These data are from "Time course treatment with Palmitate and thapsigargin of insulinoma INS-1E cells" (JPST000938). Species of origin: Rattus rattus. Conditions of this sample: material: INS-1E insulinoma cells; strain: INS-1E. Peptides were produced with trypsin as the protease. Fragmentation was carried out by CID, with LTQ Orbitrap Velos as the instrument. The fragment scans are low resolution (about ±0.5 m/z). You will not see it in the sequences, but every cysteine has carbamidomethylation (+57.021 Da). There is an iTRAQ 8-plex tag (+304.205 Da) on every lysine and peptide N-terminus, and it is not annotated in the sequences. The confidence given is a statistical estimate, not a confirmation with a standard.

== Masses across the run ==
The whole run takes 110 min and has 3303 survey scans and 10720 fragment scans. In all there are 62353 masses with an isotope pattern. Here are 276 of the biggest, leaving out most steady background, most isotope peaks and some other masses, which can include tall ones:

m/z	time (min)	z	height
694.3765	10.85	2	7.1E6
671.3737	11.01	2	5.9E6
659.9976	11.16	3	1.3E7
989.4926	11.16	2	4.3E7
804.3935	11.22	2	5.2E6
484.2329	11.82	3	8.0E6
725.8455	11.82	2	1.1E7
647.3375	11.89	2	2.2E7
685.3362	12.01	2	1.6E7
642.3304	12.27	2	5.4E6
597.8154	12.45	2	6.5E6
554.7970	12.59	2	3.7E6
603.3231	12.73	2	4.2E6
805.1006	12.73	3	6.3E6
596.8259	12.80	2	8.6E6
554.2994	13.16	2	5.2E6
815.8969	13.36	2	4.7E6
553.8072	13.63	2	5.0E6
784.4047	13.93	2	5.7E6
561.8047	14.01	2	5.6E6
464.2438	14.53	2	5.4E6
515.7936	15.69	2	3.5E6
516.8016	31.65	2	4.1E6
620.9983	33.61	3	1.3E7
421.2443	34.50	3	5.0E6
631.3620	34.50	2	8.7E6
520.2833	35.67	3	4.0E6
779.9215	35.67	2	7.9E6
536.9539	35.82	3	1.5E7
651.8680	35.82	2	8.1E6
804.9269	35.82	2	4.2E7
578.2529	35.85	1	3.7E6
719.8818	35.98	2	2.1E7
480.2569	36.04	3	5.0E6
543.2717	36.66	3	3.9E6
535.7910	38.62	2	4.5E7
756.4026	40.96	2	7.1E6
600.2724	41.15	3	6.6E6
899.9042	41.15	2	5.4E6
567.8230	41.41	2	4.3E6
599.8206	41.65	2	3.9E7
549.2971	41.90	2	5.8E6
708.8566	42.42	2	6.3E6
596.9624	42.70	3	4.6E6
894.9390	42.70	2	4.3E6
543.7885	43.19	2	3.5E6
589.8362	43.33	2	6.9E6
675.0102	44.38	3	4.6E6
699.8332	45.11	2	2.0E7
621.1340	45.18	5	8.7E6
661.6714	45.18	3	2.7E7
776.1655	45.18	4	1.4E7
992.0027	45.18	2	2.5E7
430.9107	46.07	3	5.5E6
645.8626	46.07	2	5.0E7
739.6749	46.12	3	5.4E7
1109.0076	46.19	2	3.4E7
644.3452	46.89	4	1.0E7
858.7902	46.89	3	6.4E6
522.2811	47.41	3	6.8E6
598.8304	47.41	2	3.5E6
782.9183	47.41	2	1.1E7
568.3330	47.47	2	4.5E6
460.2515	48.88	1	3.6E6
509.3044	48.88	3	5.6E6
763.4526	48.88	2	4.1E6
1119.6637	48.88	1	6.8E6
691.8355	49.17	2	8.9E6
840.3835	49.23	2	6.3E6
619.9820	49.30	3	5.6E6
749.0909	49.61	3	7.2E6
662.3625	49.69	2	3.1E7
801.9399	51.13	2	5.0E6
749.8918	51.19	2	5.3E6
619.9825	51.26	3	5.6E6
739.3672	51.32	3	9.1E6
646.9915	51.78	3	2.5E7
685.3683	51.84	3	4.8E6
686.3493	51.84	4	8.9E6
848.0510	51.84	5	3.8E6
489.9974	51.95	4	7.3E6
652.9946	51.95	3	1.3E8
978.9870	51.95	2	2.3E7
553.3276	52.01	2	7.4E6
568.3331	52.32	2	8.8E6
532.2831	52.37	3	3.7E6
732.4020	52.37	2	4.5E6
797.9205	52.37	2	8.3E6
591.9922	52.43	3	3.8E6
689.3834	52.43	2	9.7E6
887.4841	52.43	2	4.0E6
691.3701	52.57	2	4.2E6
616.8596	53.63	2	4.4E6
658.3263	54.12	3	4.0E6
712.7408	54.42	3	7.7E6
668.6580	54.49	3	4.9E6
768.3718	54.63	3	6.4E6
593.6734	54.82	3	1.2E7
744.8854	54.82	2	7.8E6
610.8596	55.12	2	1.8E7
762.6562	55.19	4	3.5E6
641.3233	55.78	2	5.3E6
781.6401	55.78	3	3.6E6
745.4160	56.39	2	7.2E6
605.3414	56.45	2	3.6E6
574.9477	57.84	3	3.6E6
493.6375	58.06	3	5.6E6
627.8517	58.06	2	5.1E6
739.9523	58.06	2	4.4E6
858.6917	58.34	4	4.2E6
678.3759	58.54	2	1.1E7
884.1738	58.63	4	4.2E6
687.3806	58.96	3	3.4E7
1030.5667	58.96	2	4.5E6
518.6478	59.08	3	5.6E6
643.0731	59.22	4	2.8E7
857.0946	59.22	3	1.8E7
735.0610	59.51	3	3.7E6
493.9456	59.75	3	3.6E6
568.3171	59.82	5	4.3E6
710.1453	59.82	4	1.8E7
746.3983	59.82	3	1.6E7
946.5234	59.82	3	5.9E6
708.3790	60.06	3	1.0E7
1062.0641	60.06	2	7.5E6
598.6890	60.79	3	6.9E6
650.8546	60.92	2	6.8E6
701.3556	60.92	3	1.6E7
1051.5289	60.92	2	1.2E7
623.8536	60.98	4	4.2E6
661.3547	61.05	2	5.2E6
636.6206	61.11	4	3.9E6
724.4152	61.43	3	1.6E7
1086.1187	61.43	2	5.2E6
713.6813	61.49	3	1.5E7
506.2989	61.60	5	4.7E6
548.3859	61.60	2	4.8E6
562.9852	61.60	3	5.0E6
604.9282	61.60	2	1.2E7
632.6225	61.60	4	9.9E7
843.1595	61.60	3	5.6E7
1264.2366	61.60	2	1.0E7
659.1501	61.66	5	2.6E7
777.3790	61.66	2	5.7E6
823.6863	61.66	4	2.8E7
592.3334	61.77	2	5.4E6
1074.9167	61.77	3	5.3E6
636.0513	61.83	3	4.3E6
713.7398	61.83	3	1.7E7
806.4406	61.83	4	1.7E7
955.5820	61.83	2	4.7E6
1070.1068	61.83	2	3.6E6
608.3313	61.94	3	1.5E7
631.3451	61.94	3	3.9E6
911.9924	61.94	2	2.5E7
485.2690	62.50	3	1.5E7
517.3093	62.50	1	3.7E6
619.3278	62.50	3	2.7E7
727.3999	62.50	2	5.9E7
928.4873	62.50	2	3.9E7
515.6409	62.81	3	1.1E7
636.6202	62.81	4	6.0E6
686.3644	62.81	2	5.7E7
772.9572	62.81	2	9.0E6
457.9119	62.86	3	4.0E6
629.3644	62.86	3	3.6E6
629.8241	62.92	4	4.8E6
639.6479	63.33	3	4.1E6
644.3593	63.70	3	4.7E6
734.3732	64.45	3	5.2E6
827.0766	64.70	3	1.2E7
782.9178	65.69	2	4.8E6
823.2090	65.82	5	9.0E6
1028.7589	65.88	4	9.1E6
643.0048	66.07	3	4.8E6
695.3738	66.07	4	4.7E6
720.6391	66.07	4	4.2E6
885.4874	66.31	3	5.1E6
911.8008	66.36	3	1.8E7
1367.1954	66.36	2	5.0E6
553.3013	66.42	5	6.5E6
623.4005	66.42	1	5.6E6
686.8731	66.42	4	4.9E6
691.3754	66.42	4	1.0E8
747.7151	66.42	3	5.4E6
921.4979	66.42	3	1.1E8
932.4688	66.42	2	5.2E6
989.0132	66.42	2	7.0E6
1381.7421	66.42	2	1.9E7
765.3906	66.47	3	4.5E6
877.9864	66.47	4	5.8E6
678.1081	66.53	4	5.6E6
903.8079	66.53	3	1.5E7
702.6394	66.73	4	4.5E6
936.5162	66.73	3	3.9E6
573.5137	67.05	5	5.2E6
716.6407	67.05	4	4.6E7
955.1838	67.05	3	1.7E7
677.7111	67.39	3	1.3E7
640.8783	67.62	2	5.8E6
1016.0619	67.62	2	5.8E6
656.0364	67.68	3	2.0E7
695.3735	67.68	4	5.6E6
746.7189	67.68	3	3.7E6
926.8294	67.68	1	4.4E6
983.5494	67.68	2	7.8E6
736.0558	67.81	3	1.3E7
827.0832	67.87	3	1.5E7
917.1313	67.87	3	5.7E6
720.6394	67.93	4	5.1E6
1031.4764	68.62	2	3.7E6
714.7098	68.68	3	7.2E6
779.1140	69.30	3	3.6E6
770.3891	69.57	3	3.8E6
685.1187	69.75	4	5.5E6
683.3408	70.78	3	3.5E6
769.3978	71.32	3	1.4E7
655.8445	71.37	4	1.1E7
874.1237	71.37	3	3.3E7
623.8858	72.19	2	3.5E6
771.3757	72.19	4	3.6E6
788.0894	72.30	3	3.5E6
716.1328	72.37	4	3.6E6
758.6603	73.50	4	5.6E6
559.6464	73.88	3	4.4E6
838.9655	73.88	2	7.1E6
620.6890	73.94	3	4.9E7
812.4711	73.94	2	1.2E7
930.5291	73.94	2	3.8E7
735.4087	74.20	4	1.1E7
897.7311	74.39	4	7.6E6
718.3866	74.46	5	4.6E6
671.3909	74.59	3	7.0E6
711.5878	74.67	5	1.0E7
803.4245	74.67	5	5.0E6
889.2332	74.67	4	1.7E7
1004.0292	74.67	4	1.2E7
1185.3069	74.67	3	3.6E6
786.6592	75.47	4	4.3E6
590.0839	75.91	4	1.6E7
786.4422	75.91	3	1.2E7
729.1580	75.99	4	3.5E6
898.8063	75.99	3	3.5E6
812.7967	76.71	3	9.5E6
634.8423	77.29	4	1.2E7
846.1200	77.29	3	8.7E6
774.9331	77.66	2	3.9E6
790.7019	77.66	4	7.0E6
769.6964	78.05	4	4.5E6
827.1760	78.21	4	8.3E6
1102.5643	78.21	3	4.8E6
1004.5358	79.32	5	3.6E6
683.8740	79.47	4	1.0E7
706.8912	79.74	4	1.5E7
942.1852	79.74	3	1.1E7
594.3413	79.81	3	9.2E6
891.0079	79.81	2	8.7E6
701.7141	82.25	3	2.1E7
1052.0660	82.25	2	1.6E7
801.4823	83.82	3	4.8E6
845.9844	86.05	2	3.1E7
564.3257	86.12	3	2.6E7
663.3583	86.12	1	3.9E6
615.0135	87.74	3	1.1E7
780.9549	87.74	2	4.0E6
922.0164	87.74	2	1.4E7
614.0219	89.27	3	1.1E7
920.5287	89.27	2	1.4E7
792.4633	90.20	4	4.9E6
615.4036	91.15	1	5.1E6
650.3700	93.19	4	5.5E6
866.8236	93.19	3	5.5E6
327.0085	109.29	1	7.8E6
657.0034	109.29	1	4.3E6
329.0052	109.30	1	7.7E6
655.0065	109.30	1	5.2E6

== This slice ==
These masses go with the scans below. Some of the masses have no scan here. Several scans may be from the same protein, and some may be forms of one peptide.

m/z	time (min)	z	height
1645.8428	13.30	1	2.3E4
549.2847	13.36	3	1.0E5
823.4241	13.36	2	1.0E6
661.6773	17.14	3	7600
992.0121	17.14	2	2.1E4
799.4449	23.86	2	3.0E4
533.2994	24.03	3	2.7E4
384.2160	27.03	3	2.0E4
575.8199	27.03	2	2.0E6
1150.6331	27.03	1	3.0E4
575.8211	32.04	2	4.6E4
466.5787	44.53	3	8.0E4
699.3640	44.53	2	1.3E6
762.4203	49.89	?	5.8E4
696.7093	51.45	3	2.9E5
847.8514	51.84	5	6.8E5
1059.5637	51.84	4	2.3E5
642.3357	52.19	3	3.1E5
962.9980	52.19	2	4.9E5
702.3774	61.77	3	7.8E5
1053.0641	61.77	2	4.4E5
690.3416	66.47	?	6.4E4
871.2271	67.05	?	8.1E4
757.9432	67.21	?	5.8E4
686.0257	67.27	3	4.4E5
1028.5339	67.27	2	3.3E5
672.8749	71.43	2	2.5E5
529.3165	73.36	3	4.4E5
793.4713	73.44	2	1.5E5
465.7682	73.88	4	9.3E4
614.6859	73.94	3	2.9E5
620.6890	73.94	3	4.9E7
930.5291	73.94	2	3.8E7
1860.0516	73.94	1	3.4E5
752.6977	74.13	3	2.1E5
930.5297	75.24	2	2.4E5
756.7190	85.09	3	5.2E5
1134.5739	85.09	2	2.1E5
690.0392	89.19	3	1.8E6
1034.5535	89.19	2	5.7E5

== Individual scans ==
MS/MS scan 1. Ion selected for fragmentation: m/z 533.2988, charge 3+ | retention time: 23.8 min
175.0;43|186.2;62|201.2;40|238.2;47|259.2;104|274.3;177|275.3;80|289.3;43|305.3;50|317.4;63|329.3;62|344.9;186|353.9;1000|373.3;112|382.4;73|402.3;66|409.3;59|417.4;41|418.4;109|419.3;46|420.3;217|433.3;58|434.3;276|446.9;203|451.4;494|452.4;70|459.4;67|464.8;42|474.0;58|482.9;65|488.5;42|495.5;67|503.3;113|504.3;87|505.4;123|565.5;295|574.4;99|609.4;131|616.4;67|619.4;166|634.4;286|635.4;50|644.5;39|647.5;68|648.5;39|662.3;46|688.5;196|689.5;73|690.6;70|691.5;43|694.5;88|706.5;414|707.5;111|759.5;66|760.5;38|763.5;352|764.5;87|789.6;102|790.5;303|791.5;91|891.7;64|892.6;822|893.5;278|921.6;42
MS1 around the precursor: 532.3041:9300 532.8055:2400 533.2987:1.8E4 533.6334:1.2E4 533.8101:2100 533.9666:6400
Labelled peaks:
- y1, 451.4
- y3, 609.4
- y3++, 305.3
- y4, 706.5
- y4++, 353.9
- y5++, 418.4
- y6++, 482.9
- b1, 434.3
- b3, 634.4
- b4, 763.5
- b4++, 382.4
- b5, 892.6
- b5++, 446.9
- b6++, 495.5
- y1-H2O, 433.3
- y2-NH3, 505.4
- y4-H2O, 688.5
- y4-H2O++, 344.9
- b2-H2O, 503.3
- b3-H2O, 616.4
- b4-H2O++, 373.3
- b8-H2O++, 565.5
- y1 13C, 452.4
- b3 13C, 635.4
- y4 13C, 707.5
- b4 13C, 764.5
- b5 13C, 893.5
Best match: ESIEEPSAK
Confidence in the match: 99%
Lower-ranked matches: none
Protein: U5 small nuclear ribonucleoprotein 200 kDa helicase (Snrnp200, F1LNJ2, Rattus norvegicus)

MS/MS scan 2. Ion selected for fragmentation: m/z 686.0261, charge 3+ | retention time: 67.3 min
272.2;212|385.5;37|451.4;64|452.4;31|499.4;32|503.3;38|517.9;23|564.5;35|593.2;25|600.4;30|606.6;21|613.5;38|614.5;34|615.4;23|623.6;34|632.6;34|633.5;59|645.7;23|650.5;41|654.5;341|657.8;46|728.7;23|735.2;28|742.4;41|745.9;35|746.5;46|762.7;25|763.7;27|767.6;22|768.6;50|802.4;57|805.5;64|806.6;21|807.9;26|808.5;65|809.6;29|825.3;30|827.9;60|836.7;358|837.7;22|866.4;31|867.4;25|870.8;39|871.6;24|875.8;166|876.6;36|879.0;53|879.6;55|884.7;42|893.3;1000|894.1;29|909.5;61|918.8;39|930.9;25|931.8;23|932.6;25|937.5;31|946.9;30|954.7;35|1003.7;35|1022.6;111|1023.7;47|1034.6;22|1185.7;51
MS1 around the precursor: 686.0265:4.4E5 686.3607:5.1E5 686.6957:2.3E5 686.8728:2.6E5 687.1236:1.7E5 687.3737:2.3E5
Labelled peaks:
- y2, 272.2
- y5, 499.4
- y6, 613.5
- y7, 742.4
- y9, 1034.6
- y9++, 517.9
- b3, 633.5
- b5, 909.5
- b6, 1022.6
- b7, 1185.7
- b8++, 657.8
- b11++, 807.9
- b12++, 836.7
- b13++, 893.3
- b6 13C, 1023.7
Best match: QTVEFLYEENGGIPR
Confidence in the match: 90%
Lower-ranked matches: none
Protein: HECT domain E3 ubiquitin protein ligase 4 (Hectd4, A0A8I5ZZM0, Rattus norvegicus)

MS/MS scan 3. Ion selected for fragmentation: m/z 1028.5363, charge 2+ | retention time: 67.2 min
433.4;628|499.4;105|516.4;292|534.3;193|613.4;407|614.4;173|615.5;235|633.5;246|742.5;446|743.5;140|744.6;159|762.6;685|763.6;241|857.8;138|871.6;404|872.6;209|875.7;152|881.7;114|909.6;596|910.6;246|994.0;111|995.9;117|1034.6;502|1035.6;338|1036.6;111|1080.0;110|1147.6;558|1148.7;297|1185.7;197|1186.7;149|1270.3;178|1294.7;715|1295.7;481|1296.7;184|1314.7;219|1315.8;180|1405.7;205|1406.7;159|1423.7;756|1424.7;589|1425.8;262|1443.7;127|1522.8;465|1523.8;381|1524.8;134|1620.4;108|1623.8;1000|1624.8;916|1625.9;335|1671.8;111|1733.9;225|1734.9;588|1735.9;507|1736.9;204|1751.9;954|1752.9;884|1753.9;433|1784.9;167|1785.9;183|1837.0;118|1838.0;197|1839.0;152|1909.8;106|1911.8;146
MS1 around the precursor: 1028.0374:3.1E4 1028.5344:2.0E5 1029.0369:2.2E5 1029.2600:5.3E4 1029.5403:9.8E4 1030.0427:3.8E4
The same neutral mass as scan 2, at another charge and at about the same time. Shared peaks include that scan's b3, b5, b7, y5, y6, y7 and y9.
Labelled peaks:
- y5, 499.4
- y6, 613.4
- y7, 742.5
- y8, 871.6
- y9, 1034.6
- y10, 1147.6
- y11, 1294.7
- y12, 1423.7
- y13, 1522.8
- y14, 1623.8
- b1, 433.4
- b2, 534.3
- b3, 633.5
- b4, 762.6
- b5, 909.6
- b7, 1185.7
- b8, 1314.7
- b9, 1443.7
- b12, 1671.8
- b13, 1784.9
- y12-H2O, 1405.7
- b2-H2O, 516.4
- b3-H2O, 615.5
- b4-H2O, 744.6
- a5, 881.7
- y6 13C, 614.4
- y7 13C, 743.5
- b4 13C, 763.6
- y8 13C, 872.6
- b5 13C, 910.6
- y9 13C, 1035.6
- y10 13C, 1148.7
- b7 13C, 1186.7
- y11 13C, 1295.7
- b8 13C, 1315.8
- y12 13C, 1424.7
- y13 13C, 1523.8
- y14 13C, 1624.8
- b13 13C, 1785.9
Best match: QTVEFLYEENGGIPR
Confidence in the match: 99%
Lower-ranked matches: none
Protein: HECT domain E3 ubiquitin protein ligase 4 (Hectd4, A0A8I5ZZM0, Rattus norvegicus)

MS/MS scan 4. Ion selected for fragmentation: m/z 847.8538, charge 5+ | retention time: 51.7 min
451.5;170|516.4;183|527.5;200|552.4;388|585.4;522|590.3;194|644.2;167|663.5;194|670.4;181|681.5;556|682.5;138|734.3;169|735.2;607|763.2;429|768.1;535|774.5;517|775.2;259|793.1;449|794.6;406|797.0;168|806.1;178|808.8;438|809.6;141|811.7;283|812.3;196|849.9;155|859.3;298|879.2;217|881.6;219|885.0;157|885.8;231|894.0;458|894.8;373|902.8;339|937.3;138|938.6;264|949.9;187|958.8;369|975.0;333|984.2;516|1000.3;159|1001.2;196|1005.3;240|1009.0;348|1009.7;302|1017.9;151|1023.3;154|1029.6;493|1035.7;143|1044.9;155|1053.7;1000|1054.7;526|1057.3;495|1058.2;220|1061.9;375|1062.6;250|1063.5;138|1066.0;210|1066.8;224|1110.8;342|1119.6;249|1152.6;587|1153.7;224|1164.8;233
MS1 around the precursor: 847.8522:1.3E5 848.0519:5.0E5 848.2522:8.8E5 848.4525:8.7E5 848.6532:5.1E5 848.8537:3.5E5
Labelled peaks:
- y1, 451.5
- y2, 552.4
- y3, 681.5
- y4, 794.6
- y5, 881.6
- y6, 938.6
- y7, 1053.7
- y8, 1152.6
- y9++, 793.1
- y12++, 958.8
- y14++, 1066.0
- y3-H2O, 663.5
- y7-H2O, 1035.7
- y3 13C, 682.5
- y8 13C, 1153.7
Best match: TKSENGLEFTSSGSANTETTKVN[Deamidated]GSLETK
Confidence in the match: 65%
Lower-ranked matches: TKSEN[Deamidated]GLEFTSSGSANTETTKVNGSLETK (confidence 30%)
Protein: Non-selective voltage-gated ion channel VDAC1 (Vdac1, Q9Z2L0, Rattus norvegicus)

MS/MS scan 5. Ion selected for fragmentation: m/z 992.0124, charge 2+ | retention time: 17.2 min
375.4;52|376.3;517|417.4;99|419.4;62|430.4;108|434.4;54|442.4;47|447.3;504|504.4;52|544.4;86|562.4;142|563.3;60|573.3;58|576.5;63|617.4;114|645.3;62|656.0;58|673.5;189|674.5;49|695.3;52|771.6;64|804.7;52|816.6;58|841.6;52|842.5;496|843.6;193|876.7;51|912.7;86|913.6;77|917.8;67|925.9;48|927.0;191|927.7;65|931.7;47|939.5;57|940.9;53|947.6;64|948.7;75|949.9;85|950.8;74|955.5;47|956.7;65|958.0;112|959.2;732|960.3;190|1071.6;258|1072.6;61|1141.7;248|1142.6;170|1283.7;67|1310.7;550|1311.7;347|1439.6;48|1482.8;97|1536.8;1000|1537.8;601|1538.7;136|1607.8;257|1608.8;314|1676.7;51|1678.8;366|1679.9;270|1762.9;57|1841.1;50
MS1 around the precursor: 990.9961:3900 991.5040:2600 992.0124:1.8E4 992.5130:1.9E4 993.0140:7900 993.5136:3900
Labelled peaks:
- y4, 430.4
- y8, 771.6
- y9, 842.5
- y12, 1071.6
- y13, 1142.6
- y15, 1310.7
- y15++, 656.0
- y16, 1439.6
- y17, 1536.8
- y18, 1607.8
- b1, 376.3
- b2, 447.3
- b3, 544.4
- b4, 673.5
- b6, 841.6
- b7, 912.7
- b10, 1141.7
- b12, 1283.7
- b14, 1482.8
- y10-H2O, 939.5
- a2, 419.4
- a4, 645.3
- b4 13C, 674.5
- y9 13C, 843.6
- y12 13C, 1072.6
- y15 13C, 1311.7
- y17 13C, 1537.8
- y18 13C, 1608.8
Best match: AAPEPAAGGDAAAQAPSAR
Confidence in the match: 99%
Lower-ranked matches: none
Protein: Cardiolipin synthase (CMP-forming) (Crls1, Q5U2V5, Rattus norvegicus)

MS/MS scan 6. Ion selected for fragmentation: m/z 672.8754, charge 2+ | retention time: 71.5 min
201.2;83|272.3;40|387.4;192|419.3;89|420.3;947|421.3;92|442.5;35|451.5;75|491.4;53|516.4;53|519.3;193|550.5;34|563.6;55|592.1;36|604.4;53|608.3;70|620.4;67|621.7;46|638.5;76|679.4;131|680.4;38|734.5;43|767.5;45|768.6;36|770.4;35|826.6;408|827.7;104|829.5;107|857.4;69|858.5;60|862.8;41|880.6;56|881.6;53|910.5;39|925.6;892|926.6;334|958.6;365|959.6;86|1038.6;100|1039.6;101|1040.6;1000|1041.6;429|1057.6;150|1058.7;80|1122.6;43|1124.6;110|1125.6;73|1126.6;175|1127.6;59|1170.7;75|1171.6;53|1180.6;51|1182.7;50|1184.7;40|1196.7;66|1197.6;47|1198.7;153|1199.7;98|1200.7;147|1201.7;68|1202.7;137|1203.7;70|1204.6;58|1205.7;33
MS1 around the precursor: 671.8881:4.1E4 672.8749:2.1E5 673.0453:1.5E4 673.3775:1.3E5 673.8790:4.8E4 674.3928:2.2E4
Labelled peaks:
- y3, 387.4
- y4, 516.4
- y5, 679.4
- y6, 826.6
- y7, 925.6
- b1, 420.3
- b2, 519.3
- b4, 829.5
- b5, 958.6
- b6, 1057.6
- b7, 1170.7
- b6-H2O, 1039.6
- a2, 491.4
- a3, 638.5
- b1 13C, 421.3
- y5 13C, 680.4
- y6 13C, 827.7
- y7 13C, 926.6
- b5 13C, 959.6
- b6 13C, 1058.7
- b7 13C, 1171.6
Best match: DVFYEVLR
Confidence in the match: 99%
Lower-ranked matches: none
Protein: Codanin 1 (Cdan1, A0ABK0LK58, Rattus norvegicus)

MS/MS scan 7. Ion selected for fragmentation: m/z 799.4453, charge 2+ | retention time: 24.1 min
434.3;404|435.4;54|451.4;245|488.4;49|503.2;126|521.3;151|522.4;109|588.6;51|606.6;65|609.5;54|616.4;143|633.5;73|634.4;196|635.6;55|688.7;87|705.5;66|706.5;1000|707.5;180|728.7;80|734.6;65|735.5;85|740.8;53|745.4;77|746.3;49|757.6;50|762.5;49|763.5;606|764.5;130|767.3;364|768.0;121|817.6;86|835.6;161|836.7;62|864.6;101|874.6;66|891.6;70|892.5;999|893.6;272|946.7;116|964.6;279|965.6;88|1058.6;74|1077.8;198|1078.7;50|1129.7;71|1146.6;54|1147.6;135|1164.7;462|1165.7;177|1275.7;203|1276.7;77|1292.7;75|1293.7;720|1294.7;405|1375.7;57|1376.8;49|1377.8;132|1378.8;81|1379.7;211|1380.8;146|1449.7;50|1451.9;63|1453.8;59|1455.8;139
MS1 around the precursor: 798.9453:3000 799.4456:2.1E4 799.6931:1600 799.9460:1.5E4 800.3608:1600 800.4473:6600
Same neutral mass as scan 1, in a different charge state and at about the same time. Shared peaks include scan 1's b1, b3, b4, b5, y1, y3 and y4.
Labelled peaks:
- y1, 451.4
- y2, 522.4
- y3, 609.5
- y4, 706.5
- y5, 835.6
- y6, 964.6
- y7, 1077.8
- y8, 1164.7
- b1, 434.3
- b2, 521.3
- b3, 634.4
- b4, 763.5
- b5, 892.5
- b8, 1147.6
- y5-H2O, 817.6
- y6-H2O, 946.7
- y8-H2O, 1146.6
- b2-H2O, 503.2
- b3-H2O, 616.4
- b4-H2O, 745.4
- b5-H2O, 874.6
- b7-H2O, 1058.6
- b8-H2O, 1129.7
- a3, 606.6
- a4, 735.5
- b1 13C, 435.4
- b3 13C, 635.6
- y4 13C, 707.5
- b4 13C, 764.5
- y5 13C, 836.7
- b5 13C, 893.6
- y6 13C, 965.6
- y7 13C, 1078.7
- y8 13C, 1165.7
Best match: ESIEEPSAK
Confidence in the match: 99%
Lower-ranked matches: none
Protein: U5 small nuclear ribonucleoprotein 200 kDa helicase (Snrnp200, F1LNJ2, Rattus norvegicus)

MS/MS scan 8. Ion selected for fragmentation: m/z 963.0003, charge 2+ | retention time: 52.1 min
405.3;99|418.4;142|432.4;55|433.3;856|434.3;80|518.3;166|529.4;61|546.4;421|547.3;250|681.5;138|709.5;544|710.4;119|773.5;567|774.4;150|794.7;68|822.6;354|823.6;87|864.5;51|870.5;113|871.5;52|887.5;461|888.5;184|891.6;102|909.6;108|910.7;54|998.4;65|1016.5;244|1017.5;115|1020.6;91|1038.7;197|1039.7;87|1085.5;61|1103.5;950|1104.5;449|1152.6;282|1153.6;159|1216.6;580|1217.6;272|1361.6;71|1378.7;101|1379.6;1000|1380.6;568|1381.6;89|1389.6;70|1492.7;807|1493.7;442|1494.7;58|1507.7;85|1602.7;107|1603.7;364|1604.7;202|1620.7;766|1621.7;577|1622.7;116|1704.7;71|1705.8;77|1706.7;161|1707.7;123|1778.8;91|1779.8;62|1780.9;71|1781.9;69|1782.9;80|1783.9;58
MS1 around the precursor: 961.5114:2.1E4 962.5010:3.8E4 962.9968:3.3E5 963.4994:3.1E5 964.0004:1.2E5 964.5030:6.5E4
Labelled peaks:
- y4, 418.4
- y5, 547.3
- y7, 773.5
- y8, 887.5
- y9, 1016.5
- y10, 1103.5
- y11, 1216.6
- y12, 1379.6
- y13, 1492.7
- b1, 433.3
- b2, 546.4
- b3, 709.5
- b4, 822.6
- b5, 909.6
- b6, 1038.7
- b7, 1152.6
- b9, 1378.7
- b10, 1507.7
- y8-NH3, 870.5
- y9-H2O, 998.4
- y10-H2O, 1085.5
- b5-H2O, 891.6
- b6-H2O, 1020.6
- a1, 405.3
- a2, 518.3
- a4, 794.7
- a3 or y12-H2O++, 681.5
- b1 13C, 434.3
- b3 13C, 710.4
- y7 13C, 774.4
- b4 13C, 823.6
- y8-NH3 13C, 871.5
- y8 13C, 888.5
- b5 13C, 910.7
- y9 13C, 1017.5
- b6 13C, 1039.7
- y10 13C, 1104.5
- b7 13C, 1153.6
- y11 13C, 1217.6
- y12 13C, 1380.6
- y13 13C, 1493.7
Best match: QIYLSENPEETAAR
Confidence in the match: 99%
Lower-ranked matches: none
Protein: Adaptor protein, phosphotyrosine interacting with PH domain and leucine zipper 1 (Appl1, A0ABK0M7T7, Rattus norvegicus)

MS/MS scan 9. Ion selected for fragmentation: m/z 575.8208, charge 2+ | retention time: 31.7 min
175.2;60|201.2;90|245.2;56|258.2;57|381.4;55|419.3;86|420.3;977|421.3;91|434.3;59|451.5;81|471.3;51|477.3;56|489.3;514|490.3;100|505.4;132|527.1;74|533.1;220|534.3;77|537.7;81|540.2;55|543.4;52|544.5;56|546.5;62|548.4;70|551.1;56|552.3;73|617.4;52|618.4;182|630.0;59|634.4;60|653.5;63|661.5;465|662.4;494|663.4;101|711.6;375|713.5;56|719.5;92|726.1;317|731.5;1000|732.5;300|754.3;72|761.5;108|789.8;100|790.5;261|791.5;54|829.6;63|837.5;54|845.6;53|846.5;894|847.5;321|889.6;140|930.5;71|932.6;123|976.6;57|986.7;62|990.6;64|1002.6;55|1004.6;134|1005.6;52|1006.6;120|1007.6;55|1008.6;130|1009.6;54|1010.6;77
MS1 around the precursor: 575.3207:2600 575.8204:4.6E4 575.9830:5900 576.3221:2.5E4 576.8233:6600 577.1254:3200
Labelled peaks:
- y1, 175.2
- y5, 489.3
- y6, 618.4
- y7, 731.5
- b1, 420.3
- b3, 662.4
- b4, 719.5
- b5, 790.5
- b6, 889.6
- b7, 976.6
- y5-H2O, 471.3
- y7-H2O, 713.5
- a2, 505.4
- a3, 634.4
- b1 13C, 421.3
- y5 13C, 490.3
- b3 13C, 663.4
- y7 13C, 732.5
- b5 13C, 791.5
Best match: DLEGAVSR
Confidence in the match: 99%
Lower-ranked matches: none
Protein: Pinin (Pnn, D3ZAY8, Rattus norvegicus)

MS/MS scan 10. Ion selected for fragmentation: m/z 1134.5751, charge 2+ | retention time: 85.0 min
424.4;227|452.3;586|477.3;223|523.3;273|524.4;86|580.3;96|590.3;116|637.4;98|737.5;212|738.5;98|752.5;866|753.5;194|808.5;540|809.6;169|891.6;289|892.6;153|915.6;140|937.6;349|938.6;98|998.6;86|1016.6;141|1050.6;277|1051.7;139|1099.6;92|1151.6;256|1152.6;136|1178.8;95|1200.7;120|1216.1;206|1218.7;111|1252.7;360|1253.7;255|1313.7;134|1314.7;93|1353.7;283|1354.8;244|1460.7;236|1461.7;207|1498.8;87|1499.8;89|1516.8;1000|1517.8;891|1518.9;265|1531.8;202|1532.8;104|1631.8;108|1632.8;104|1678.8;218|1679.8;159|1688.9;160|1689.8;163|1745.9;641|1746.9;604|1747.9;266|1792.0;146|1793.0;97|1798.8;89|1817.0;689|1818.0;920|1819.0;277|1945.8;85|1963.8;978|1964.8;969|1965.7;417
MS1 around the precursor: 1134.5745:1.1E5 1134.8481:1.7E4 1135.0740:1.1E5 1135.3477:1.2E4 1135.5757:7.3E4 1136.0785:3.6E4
Labelled peaks:
- y5, 477.3
- y6, 590.3
- y7, 737.5
- y8, 808.5
- y9, 937.6
- y10, 1050.6
- y11, 1151.6
- y12, 1252.7
- y13, 1353.7
- y14, 1516.8
- y15, 1631.8
- y16, 1688.9
- y17, 1745.9
- y18, 1817.0
- b1, 452.3
- b2, 523.3
- b3, 580.3
- b4, 637.4
- b5, 752.5
- b7, 1016.6
- b9, 1218.7
- b11, 1460.7
- b12, 1531.8
- b13, 1678.8
- b14, 1792.0
- y14-H2O, 1498.8
- y14-NH3, 1499.8
- y18-H2O, 1798.8
- b7-H2O, 998.6
- b8-H2O, 1099.6
- b9-H2O, 1200.7
- b10-H2O, 1313.7
- a1, 424.4
- b2 13C, 524.4
- y7 13C, 738.5
- b5 13C, 753.5
- y8 13C, 809.6
- y9 13C, 938.6
- y10 13C, 1051.7
- y11 13C, 1152.6
- y12 13C, 1253.7
- b10-H2O 13C, 1314.7
- y13 13C, 1354.8
- b11 13C, 1461.7
- y14 13C, 1517.8
- b12 13C, 1532.8
- y15 13C, 1632.8
- b13 13C, 1679.8
- y16 13C, 1689.8
- y17 13C, 1746.9
- b14 13C, 1793.0
- y18 13C, 1818.0
Best match: FAGGDYTTTLEAFISASGR
Confidence in the match: 99%
Lower-ranked matches: none
Protein: Bifunctional glutamate/proline--tRNA ligase (Eprs1, A0A8I6GJ92, Rattus norvegicus)

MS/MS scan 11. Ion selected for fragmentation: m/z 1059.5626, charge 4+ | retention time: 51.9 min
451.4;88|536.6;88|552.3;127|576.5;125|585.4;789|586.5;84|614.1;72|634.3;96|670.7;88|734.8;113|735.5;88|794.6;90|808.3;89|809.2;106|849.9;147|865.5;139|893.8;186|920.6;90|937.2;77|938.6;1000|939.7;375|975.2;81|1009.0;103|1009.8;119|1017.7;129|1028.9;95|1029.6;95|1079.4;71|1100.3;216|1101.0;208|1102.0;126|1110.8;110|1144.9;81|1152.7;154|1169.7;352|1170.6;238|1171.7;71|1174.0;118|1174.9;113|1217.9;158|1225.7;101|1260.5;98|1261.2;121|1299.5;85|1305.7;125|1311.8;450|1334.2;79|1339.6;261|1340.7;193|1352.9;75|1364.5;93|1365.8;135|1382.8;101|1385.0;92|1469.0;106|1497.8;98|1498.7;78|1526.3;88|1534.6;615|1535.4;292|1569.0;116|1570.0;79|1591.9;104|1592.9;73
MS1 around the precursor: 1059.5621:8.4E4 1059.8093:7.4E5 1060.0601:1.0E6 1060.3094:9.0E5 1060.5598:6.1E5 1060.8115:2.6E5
Labelled peaks:
- y1, 451.4
- y2, 552.3
- y4, 794.6
- y6, 938.6
- y15++, 1101.0
- y16++, 1144.9
- y19++, 1260.5
- b5, 1169.7
- b5++, 585.4
- b6++, 614.1
- b7, 1339.6
- b7++, 670.7
- b9++, 808.3
- b16++, 1110.8
- b18++, 1225.7
- y6-H2O, 920.6
- a7, 1311.8
- y8++ or b5-H2O++, 576.5
- b8++ or y15+++, 734.8
- b14-H2O++ or y13++, 1009.0
- y6 13C, 939.7
- b5 13C, 1170.6
- b7 13C, 1340.7
Best match: TKSEN[Deamidated]GLEFTSSGSANTETTKVNGSLETK
Confidence in the match: 65%
Lower-ranked matches: TKSENGLEFTSSGSANTETTKVN[Deamidated]GSLETK (confidence 20%); another sequence or form (confidence 15%)
Protein: Non-selective voltage-gated ion channel VDAC1 (Vdac1, Q9Z2L0, Rattus norvegicus)

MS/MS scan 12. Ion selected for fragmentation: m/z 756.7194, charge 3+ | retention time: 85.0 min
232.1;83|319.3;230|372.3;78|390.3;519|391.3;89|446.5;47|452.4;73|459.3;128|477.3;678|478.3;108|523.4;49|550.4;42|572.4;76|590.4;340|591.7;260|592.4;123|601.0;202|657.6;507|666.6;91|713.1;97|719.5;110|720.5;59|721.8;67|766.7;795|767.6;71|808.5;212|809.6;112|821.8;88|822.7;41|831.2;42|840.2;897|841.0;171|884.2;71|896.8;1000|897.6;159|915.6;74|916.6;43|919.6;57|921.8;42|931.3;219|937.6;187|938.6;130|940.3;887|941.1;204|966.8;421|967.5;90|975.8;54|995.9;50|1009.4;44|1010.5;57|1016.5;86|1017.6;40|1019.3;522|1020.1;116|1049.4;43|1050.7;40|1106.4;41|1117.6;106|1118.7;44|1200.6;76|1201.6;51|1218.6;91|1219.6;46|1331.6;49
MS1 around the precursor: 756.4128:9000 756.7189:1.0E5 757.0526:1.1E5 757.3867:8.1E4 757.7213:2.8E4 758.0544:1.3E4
Same neutral mass as scan 10, in a different charge state and at about the same time. Recurring here: that scan's b2, b7, b9, y5, y6, y8, y9 and y10.
Labelled peaks:
- y2, 232.1
- y3, 319.3
- y4, 390.3
- y5, 477.3
- y6, 590.4
- y8, 808.5
- y9, 937.6
- y10, 1050.7
- b1, 452.4
- b2, 523.4
- b6, 915.6
- b7, 1016.5
- b8, 1117.6
- b9, 1218.6
- b10, 1331.6
- b10++, 666.6
- b12++, 766.7
- b13++, 840.2
- b14++, 896.8
- b15++, 940.3
- b16++, 975.8
- b17++, 1019.3
- y4-H2O, 372.3
- y5-H2O, 459.3
- y6-H2O, 572.4
- y7-H2O, 719.5
- b9-H2O, 1200.6
- b9-H2O++, 601.0
- b10-H2O++, 657.6
- b15-H2O++, 931.3
- b16-H2O++, 966.8
- y4 13C, 391.3
- y5 13C, 478.3
- y8 13C, 809.6
- b6 13C, 916.6
- y9 13C, 938.6
- b7 13C, 1017.6
- b8 13C, 1118.7
- b9-H2O 13C, 1201.6
- b9 13C, 1219.6
Best match: FAGGDYTTTLEAFISASGR
Confidence in the match: 99%
Lower-ranked matches: none
Protein: Bifunctional glutamate/proline--tRNA ligase (Eprs1, A0A8I6GJ92, Rattus norvegicus)

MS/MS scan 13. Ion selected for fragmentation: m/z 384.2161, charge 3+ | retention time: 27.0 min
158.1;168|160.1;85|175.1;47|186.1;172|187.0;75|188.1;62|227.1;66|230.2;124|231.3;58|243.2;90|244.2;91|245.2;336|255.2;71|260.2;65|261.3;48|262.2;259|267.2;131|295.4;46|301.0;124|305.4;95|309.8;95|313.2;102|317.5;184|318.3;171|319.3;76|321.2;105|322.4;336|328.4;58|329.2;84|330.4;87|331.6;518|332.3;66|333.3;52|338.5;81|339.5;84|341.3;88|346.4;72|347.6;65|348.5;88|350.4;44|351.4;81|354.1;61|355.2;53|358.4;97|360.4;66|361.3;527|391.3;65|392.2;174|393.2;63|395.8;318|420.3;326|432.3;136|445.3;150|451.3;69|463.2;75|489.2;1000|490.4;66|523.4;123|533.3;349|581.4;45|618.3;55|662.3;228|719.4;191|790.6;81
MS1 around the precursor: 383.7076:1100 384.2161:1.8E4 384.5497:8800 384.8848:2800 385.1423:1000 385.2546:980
Same neutral mass as scan 9, in a different charge state, but 5 min earlier. The peaks in common include that scan's b1, b3, b4, b5, y1 and y6.
Labelled peaks:
- y1, 175.1
- y2, 262.2
- y3, 361.3
- y4, 432.3
- y5++, 245.2
- y6, 618.3
- y6++, 309.8
- b1, 420.3
- b2, 533.3
- b3, 662.3
- b4, 719.4
- b4++, 360.4
- b5, 790.6
- b5++, 395.8
- b6++, 445.3
- y2-H2O, 244.2
- b4-H2O++, 351.4
- a1, 392.2
- y5 or b7++, 489.2
Best match: DLEGAVSR
Confidence in the match: 99%
Lower-ranked matches: none
Protein: Pinin (Pnn, D3ZAY8, Rattus norvegicus)

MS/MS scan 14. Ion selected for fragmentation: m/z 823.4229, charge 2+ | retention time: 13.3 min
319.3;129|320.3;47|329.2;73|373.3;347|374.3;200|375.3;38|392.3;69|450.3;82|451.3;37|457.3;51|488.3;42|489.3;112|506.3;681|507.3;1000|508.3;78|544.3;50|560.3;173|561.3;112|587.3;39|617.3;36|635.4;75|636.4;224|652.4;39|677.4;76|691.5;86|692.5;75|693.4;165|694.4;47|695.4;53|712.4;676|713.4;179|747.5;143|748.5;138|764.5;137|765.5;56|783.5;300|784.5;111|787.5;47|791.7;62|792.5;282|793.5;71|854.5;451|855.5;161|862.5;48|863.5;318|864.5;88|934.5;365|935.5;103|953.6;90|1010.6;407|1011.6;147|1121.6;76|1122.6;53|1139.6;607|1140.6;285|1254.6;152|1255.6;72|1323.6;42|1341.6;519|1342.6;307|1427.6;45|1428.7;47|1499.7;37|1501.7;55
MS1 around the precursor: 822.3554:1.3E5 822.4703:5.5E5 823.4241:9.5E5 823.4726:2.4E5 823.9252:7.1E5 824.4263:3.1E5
Labelled peaks:
- y5, 457.3
- y6, 544.3
- y8, 712.4
- y9, 783.5
- y10, 854.5
- y11, 953.6
- y12, 1010.6
- y13, 1139.6
- y14, 1254.6
- b1, 392.3
- b2, 507.3
- b3, 636.4
- b4, 693.4
- b5, 792.5
- b6, 863.5
- b7, 934.5
- y8-NH3, 695.4
- y13-H2O, 1121.6
- b2-H2O, 489.3
- a5, 764.5
- b2 13C, 508.3
- y8 13C, 713.4
- y9 13C, 784.5
- b5 13C, 793.5
- y10 13C, 855.5
- b6 13C, 864.5
- y12 13C, 1011.6
- y13 13C, 1140.6
- y14 13C, 1255.6
Best match: SDEGVAAPASGGPAR
Confidence in the match: 99%
Lower-ranked matches: none
Protein: Bridge-like lipid transfer protein family member 3A (Bltp3a, A0A8I5ZTR4, Rattus norvegicus)

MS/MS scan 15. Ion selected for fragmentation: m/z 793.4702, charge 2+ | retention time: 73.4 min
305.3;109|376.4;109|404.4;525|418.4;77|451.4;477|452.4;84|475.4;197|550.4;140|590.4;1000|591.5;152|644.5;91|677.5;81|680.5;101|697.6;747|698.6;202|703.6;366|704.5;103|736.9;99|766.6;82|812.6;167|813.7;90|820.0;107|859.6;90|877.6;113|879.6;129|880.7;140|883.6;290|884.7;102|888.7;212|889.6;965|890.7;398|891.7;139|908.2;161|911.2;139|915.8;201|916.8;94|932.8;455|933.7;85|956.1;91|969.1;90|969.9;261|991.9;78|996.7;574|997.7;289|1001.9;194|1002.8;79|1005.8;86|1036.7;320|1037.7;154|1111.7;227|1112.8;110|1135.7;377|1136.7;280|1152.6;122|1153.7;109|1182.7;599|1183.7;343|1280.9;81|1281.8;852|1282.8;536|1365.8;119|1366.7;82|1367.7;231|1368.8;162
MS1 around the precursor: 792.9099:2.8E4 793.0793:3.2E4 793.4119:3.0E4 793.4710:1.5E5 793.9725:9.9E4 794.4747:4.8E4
Labelled peaks:
- y1, 451.4
- y2, 550.4
- y3, 697.6
- y4, 812.6
- y5, 883.6
- y6, 996.7
- y7, 1111.7
- y8, 1182.7
- b1, 404.4
- b2, 475.4
- b3, 590.4
- b4, 703.6
- b6, 889.6
- b7, 1036.7
- b8, 1135.7
- y3-NH3, 680.5
- a1, 376.4
- y1 13C, 452.4
- b3 13C, 591.5
- y3 13C, 698.6
- b4 13C, 704.5
- y4 13C, 813.7
- y5 13C, 884.7
- b6 13C, 890.7
- y6 13C, 997.7
- b7 13C, 1037.7
- y7 13C, 1112.8
- b8 13C, 1136.7
- y8 13C, 1183.7
Best match: VADLADFVK
Confidence in the match: 99%
Lower-ranked matches: none
Protein: Mitochondrial intermediate peptidase (Mipep, Q01992, Rattus norvegicus)

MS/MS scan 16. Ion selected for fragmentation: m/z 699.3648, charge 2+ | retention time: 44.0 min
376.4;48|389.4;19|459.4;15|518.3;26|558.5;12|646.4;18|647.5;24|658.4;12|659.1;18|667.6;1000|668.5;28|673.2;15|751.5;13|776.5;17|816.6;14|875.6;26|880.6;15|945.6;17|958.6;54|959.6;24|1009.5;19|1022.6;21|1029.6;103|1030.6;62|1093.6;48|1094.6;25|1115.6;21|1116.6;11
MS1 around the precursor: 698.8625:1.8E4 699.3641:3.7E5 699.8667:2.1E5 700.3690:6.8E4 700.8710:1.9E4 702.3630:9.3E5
Labelled peaks:
- y3, 389.4
- y4, 518.3
- y5, 647.5
- y7, 875.6
- y8, 1022.6
- b1, 376.4
- b4, 751.5
- b5, 880.6
Best match: AM[Oxidation]VEEEITR
Confidence in the match: 90%
Lower-ranked matches: none
Protein: Cyclin-G-associated kinase (Gak, P97874, Rattus norvegicus)

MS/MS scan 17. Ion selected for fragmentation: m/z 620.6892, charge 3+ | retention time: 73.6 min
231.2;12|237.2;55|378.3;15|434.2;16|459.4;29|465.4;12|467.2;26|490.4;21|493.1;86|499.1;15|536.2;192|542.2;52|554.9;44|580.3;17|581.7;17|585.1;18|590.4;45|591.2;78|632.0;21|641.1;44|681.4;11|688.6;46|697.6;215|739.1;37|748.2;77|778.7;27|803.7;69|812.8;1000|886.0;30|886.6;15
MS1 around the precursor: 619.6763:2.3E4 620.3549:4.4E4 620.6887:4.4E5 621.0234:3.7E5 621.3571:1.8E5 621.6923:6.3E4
Labelled peaks:
- y2, 237.2
- y4, 467.2
- y5, 580.3
- y6, 681.4
- b3++, 490.4
- b4++, 554.9
- b5++, 590.4
- b6++, 641.1
- b7++, 697.6
- b8++, 748.2
- b9++, 812.8
- b10++, 886.0
- b6-H2O++, 632.0
- b7-H2O++, 688.6
- b8-H2O++, 739.1
- b9-H2O++, 803.7
Best match: EKLEATITEFA
Confidence in the match: 99%
Lower-ranked matches: none
Protein: Thioredoxin (Txn, P11232, Rattus norvegicus)

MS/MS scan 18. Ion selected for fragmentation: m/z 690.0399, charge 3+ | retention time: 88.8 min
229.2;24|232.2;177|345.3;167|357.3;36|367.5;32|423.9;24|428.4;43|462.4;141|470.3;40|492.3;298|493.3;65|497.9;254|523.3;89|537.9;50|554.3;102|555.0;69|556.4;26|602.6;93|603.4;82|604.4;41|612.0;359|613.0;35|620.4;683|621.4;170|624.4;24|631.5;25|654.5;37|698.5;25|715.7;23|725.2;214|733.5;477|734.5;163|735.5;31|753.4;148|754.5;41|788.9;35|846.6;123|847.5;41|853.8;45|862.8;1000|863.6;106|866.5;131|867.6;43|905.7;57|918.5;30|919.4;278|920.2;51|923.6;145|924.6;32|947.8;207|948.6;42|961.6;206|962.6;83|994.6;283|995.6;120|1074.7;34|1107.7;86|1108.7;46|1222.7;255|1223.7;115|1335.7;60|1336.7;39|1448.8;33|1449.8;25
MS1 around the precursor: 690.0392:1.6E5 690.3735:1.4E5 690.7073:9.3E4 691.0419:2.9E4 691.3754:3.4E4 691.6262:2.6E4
Labelled peaks:
- y2, 232.2
- y3, 345.3
- y4, 492.3
- y5, 620.4
- y6, 733.5
- y6++, 367.5
- y7, 846.6
- y7++, 423.9
- y8, 961.6
- y9, 1074.7
- y9++, 537.9
- b1, 523.3
- b2, 624.4
- b3, 753.4
- b4, 866.5
- b5, 923.6
- b5++, 462.4
- b6, 994.6
- b6++, 497.9
- b7, 1107.7
- b7++, 554.3
- b8, 1222.7
- b8++, 612.0
- b9, 1335.7
- b10, 1448.8
- b10++, 725.2
- b11++, 788.9
- b12++, 862.8
- b13++, 919.4
- b14++, 947.8
- y4 13C, 493.3
- y5 13C, 621.4
- y6 13C, 734.5
- b3 13C, 754.5
- y7 13C, 847.5
- b4 13C, 867.6
- b5 13C, 924.6
- y8 13C, 962.6
- b6 13C, 995.6
- b7 13C, 1108.7
- b8 13C, 1223.7
- b9 13C, 1336.7
- b10 13C, 1449.8
Best match: W[Dioxidation]TELGALDILQM[Oxidation]LGR
Confidence in the match: 90%
Lower-ranked matches: none
Protein: U5 small nuclear ribonucleoprotein 200 kDa helicase (Snrnp200, F1LNJ2, Rattus norvegicus)

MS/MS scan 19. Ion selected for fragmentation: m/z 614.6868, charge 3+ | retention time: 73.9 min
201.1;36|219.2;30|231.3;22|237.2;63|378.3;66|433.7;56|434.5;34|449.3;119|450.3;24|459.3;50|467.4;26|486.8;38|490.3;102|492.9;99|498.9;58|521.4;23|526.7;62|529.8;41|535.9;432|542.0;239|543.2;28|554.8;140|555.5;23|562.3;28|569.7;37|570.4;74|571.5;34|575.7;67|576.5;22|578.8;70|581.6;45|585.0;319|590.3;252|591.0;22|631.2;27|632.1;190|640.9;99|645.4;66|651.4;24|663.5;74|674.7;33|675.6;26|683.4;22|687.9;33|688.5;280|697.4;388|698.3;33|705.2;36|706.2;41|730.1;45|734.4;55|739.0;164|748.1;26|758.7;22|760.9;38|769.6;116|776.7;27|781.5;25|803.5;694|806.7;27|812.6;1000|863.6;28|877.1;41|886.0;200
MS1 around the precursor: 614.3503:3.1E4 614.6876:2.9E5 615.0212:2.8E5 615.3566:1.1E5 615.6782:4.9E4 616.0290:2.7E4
Labelled peaks: no ion series assigned
Best match: not identified

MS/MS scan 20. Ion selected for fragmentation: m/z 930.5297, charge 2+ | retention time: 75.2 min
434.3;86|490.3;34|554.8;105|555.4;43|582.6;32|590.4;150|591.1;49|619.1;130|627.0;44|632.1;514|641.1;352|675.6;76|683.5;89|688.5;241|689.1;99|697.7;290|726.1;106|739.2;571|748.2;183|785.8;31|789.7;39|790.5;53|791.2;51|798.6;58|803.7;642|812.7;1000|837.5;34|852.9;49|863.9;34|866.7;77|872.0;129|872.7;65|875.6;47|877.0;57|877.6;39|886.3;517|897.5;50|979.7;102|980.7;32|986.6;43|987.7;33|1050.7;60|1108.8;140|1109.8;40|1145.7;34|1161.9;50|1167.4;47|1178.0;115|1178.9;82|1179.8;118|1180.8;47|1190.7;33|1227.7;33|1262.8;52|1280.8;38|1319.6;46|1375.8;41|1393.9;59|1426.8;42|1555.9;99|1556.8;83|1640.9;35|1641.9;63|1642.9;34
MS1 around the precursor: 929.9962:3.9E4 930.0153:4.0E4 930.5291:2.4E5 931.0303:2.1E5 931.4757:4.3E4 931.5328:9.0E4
Same neutral mass as scan 17, at another charge, but 2 min later. Shared peaks include scan 17's b5++, b6++, b7++, b8++, b9++ and b10++.
Labelled peaks:
- y10, 1426.8
- b1, 434.3
- b2, 866.7
- b3, 979.7
- b4, 1108.8
- b5, 1179.8
- b5++, 590.4
- b6, 1280.8
- b6++, 641.1
- b7, 1393.9
- b7++, 697.7
- b8++, 748.2
- b9++, 812.7
- b10++, 886.3
- b5-H2O, 1161.9
- b6-H2O, 1262.8
- b6-H2O++, 632.1
- b7-H2O, 1375.8
- b7-H2O++, 688.5
- b8-H2O++, 739.2
- b9-H2O++, 803.7
- b3 13C, 980.7
- b4 13C, 1109.8
- b5 13C, 1180.8
Best match: EKLEATITEFA
Confidence in the match: 99%
Lower-ranked matches: none
Protein: Thioredoxin (Txn, P11232, Rattus norvegicus)

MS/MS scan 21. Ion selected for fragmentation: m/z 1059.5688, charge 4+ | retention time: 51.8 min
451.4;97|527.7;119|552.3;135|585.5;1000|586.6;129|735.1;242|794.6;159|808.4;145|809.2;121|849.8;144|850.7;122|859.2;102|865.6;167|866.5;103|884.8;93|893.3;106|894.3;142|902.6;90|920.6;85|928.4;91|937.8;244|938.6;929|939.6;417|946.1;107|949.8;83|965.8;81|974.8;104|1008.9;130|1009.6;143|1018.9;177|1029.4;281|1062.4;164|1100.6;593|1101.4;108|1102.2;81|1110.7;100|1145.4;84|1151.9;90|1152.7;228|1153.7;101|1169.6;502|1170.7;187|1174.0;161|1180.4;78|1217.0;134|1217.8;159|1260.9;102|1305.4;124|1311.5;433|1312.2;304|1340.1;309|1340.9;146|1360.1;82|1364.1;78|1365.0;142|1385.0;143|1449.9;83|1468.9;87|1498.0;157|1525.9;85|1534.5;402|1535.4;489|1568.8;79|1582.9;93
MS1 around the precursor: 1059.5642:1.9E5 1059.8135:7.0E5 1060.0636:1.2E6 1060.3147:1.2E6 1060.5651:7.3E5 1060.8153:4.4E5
Labelled peaks:
- y1, 451.4
- y2, 552.3
- y4, 794.6
- y6, 938.6
- y8, 1151.9
- b5, 1169.6
- b5++, 585.5
- b7, 1340.1
- b8, 1468.9
- b8++, 735.1
- b9++, 808.4
- b10++, 859.2
- b11++, 902.6
- b12++, 946.1
- b13++, 974.8
- b16++, 1110.7
- y6-H2O, 920.6
- y13++ or b14-H2O++, 1008.9
- y18++ or b18-H2O++, 1217.0
- y6 13C, 939.6
- b5 13C, 1170.7
Best match: TKSEN[Deamidated]GLEFTSSGSANTETTKVNGSLETK
Confidence in the match: 95%
Lower-ranked matches: none
Protein: Non-selective voltage-gated ion channel VDAC1 (Vdac1, Q9Z2L0, Rattus norvegicus)

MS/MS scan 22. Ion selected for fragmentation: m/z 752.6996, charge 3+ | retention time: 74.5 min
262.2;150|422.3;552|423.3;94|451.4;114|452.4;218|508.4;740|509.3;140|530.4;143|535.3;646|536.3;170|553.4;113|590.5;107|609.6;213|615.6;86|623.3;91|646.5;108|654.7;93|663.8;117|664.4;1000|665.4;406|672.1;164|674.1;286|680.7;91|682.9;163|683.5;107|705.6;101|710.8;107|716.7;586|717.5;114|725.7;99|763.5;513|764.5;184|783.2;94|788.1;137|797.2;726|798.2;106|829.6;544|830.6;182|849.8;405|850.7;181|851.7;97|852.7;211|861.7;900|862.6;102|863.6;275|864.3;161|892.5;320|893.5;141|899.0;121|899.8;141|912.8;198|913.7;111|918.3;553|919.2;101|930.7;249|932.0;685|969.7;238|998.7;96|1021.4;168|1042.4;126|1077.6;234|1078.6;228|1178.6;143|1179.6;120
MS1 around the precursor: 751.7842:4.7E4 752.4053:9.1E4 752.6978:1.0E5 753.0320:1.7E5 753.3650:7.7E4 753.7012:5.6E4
Labelled peaks:
- y2, 262.2
- y3, 422.3
- y4, 535.3
- y5, 664.4
- y6, 763.5
- y7, 892.5
- y10++, 590.5
- y11++, 663.8
- b1, 452.4
- b2, 553.4
- b4, 829.6
- b5, 930.7
- b6, 1077.6
- b7, 1178.6
- b9++, 682.9
- b11++, 797.2
- b12++, 861.7
- b13++, 918.3
- b8-H2O++, 609.6
- b9-H2O++, 674.1
- b11-H2O++, 788.1
- y14++ or b12-H2O++, 852.7
- y3 13C, 423.3
- y4 13C, 536.3
- y5 13C, 665.4
- y6 13C, 764.5
- b4 13C, 830.6
- y7 13C, 893.5
Best match: FTYLTM[Oxidation]TGEEVELCSR
Confidence in the match: 99%
Lower-ranked matches: none
Protein: HECT domain E3 ubiquitin protein ligase 4 (Hectd4, A0A8I5ZZM0, Rattus norvegicus)

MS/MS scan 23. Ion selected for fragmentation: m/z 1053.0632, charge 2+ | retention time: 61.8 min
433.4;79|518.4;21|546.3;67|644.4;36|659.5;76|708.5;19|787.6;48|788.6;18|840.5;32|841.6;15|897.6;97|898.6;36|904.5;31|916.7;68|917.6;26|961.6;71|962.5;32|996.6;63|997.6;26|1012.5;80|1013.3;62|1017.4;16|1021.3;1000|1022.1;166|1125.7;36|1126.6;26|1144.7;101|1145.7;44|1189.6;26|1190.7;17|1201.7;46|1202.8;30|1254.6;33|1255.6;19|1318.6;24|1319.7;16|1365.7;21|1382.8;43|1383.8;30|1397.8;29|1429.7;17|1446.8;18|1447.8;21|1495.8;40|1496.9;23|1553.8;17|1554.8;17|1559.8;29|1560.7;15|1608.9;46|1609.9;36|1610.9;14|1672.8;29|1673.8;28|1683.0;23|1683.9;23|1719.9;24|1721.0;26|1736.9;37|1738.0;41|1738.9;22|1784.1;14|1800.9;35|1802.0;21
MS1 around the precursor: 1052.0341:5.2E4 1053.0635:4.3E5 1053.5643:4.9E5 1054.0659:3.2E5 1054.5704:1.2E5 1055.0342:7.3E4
Labelled peaks:
- y8, 904.5
- y9, 961.6
- y11, 1189.6
- y12, 1318.6
- y13, 1446.8
- y14, 1559.8
- y15, 1672.8
- b1, 433.4
- b2, 546.3
- b3, 659.5
- b4, 787.6
- b5, 916.7
- b7, 1144.7
- b8, 1201.7
- b10, 1397.8
- b12, 1553.8
- b13, 1683.0
- y13-NH3, 1429.7
- a2, 518.4
- b4 13C, 788.6
- b5 13C, 917.6
- y9 13C, 962.5
- b7 13C, 1145.7
- y11 13C, 1190.7
- b8 13C, 1202.8
- y12 13C, 1319.7
- b12 13C, 1554.8
- y14 13C, 1560.7
- y15 13C, 1673.8
- b13 13C, 1683.9
Best match: QLLQEEVGPVGVETM[Oxidation]R
Confidence in the match: 99%
Lower-ranked matches: none
Protein: D-lactate dehydrogenase (cytochrome) (Ldhd, Q7TPJ4, Rattus norvegicus)

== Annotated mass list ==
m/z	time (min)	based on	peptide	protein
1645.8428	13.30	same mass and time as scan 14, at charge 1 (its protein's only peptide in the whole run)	SDEGVAAPASGGPAR	Bltp3a (rests on one peptide)
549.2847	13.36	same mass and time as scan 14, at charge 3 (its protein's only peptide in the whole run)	SDEGVAAPASGGPAR	Bltp3a (rests on one peptide)
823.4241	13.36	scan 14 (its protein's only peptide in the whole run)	SDEGVAAPASGGPAR	Bltp3a (rests on one peptide)
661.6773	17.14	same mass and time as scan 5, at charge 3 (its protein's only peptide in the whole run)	AAPEPAAGGDAAAQAPSAR	Crls1 (rests on one peptide)
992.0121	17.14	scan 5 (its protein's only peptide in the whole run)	AAPEPAAGGDAAAQAPSAR	Crls1 (rests on one peptide)
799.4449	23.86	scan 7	ESIEEPSAK	Snrnp200
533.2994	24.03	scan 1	ESIEEPSAK	Snrnp200
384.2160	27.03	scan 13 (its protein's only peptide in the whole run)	DLEGAVSR	Pnn (rests on one peptide)
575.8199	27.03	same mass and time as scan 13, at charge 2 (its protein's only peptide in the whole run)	DLEGAVSR	Pnn (rests on one peptide)
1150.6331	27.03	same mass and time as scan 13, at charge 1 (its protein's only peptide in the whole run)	DLEGAVSR	Pnn (rests on one peptide)
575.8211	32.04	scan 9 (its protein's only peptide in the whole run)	DLEGAVSR	Pnn (rests on one peptide)
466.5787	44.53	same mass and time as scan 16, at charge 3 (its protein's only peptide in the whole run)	AM[Oxidation]VEEEITR	Gak (rests on one peptide)
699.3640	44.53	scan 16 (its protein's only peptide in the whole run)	AM[Oxidation]VEEEITR	Gak (rests on one peptide)
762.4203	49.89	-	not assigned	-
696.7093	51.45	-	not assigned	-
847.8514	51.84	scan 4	TKSENGLEFTSSGSANTETTKVN[Deamidated]GSLETK (site uncertain)	Vdac1
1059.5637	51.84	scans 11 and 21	TKSEN[Deamidated]GLEFTSSGSANTETTKVNGSLETK	Vdac1
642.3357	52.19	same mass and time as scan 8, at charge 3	QIYLSENPEETAAR	Appl1
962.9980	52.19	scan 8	QIYLSENPEETAAR	Appl1
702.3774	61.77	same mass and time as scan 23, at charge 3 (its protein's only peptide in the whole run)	QLLQEEVGPVGVETM[Oxidation]R	Ldhd (rests on one peptide)
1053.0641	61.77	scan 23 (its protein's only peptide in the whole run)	QLLQEEVGPVGVETM[Oxidation]R	Ldhd (rests on one peptide)
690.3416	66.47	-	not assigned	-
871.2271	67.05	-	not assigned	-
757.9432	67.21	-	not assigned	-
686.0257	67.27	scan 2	QTVEFLYEENGGIPR	Hectd4
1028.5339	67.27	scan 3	QTVEFLYEENGGIPR	Hectd4
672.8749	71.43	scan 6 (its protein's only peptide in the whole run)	DVFYEVLR	Cdan1 (rests on one peptide)
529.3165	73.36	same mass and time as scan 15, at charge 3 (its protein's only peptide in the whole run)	VADLADFVK	Mipep (rests on one peptide)
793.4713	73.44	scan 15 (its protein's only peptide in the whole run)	VADLADFVK	Mipep (rests on one peptide)
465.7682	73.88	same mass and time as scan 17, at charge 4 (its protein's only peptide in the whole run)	EKLEATITEFA	Txn (rests on one peptide)
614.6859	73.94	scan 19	not assigned	-
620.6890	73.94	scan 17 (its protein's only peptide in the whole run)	EKLEATITEFA	Txn (rests on one peptide)
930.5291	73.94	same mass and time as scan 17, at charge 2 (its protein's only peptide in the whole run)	EKLEATITEFA	Txn (rests on one peptide)
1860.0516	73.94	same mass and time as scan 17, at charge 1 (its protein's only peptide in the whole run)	EKLEATITEFA	Txn (rests on one peptide)
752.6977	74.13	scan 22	FTYLTM[Oxidation]TGEEVELCSR	Hectd4
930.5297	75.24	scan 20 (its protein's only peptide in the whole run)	EKLEATITEFA	Txn (rests on one peptide)
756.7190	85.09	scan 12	FAGGDYTTTLEAFISASGR	Eprs1
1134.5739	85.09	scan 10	FAGGDYTTTLEAFISASGR	Eprs1
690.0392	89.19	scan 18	W[Dioxidation]TELGALDILQM[Oxidation]LGR	Snrnp200
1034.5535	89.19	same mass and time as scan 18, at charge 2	W[Dioxidation]TELGALDILQM[Oxidation]LGR	Snrnp200

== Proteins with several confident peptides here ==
- Scans 1, 7 and 18: 2 peptides of U5 small nuclear ribonucleoprotein 200 kDa helicase (Snrnp200, F1LNJ2, Rattus norvegicus). These scans cover residues 841-855 and 1050-1058 of its 2139 residues.
- Scans 2, 3 and 22: 2 peptides of HECT domain E3 ubiquitin protein ligase 4 (Hectd4, A0A8I5ZZM0, Rattus norvegicus). These scans cover residues 2807-2821 and 4300-4315 of its 4506 residues.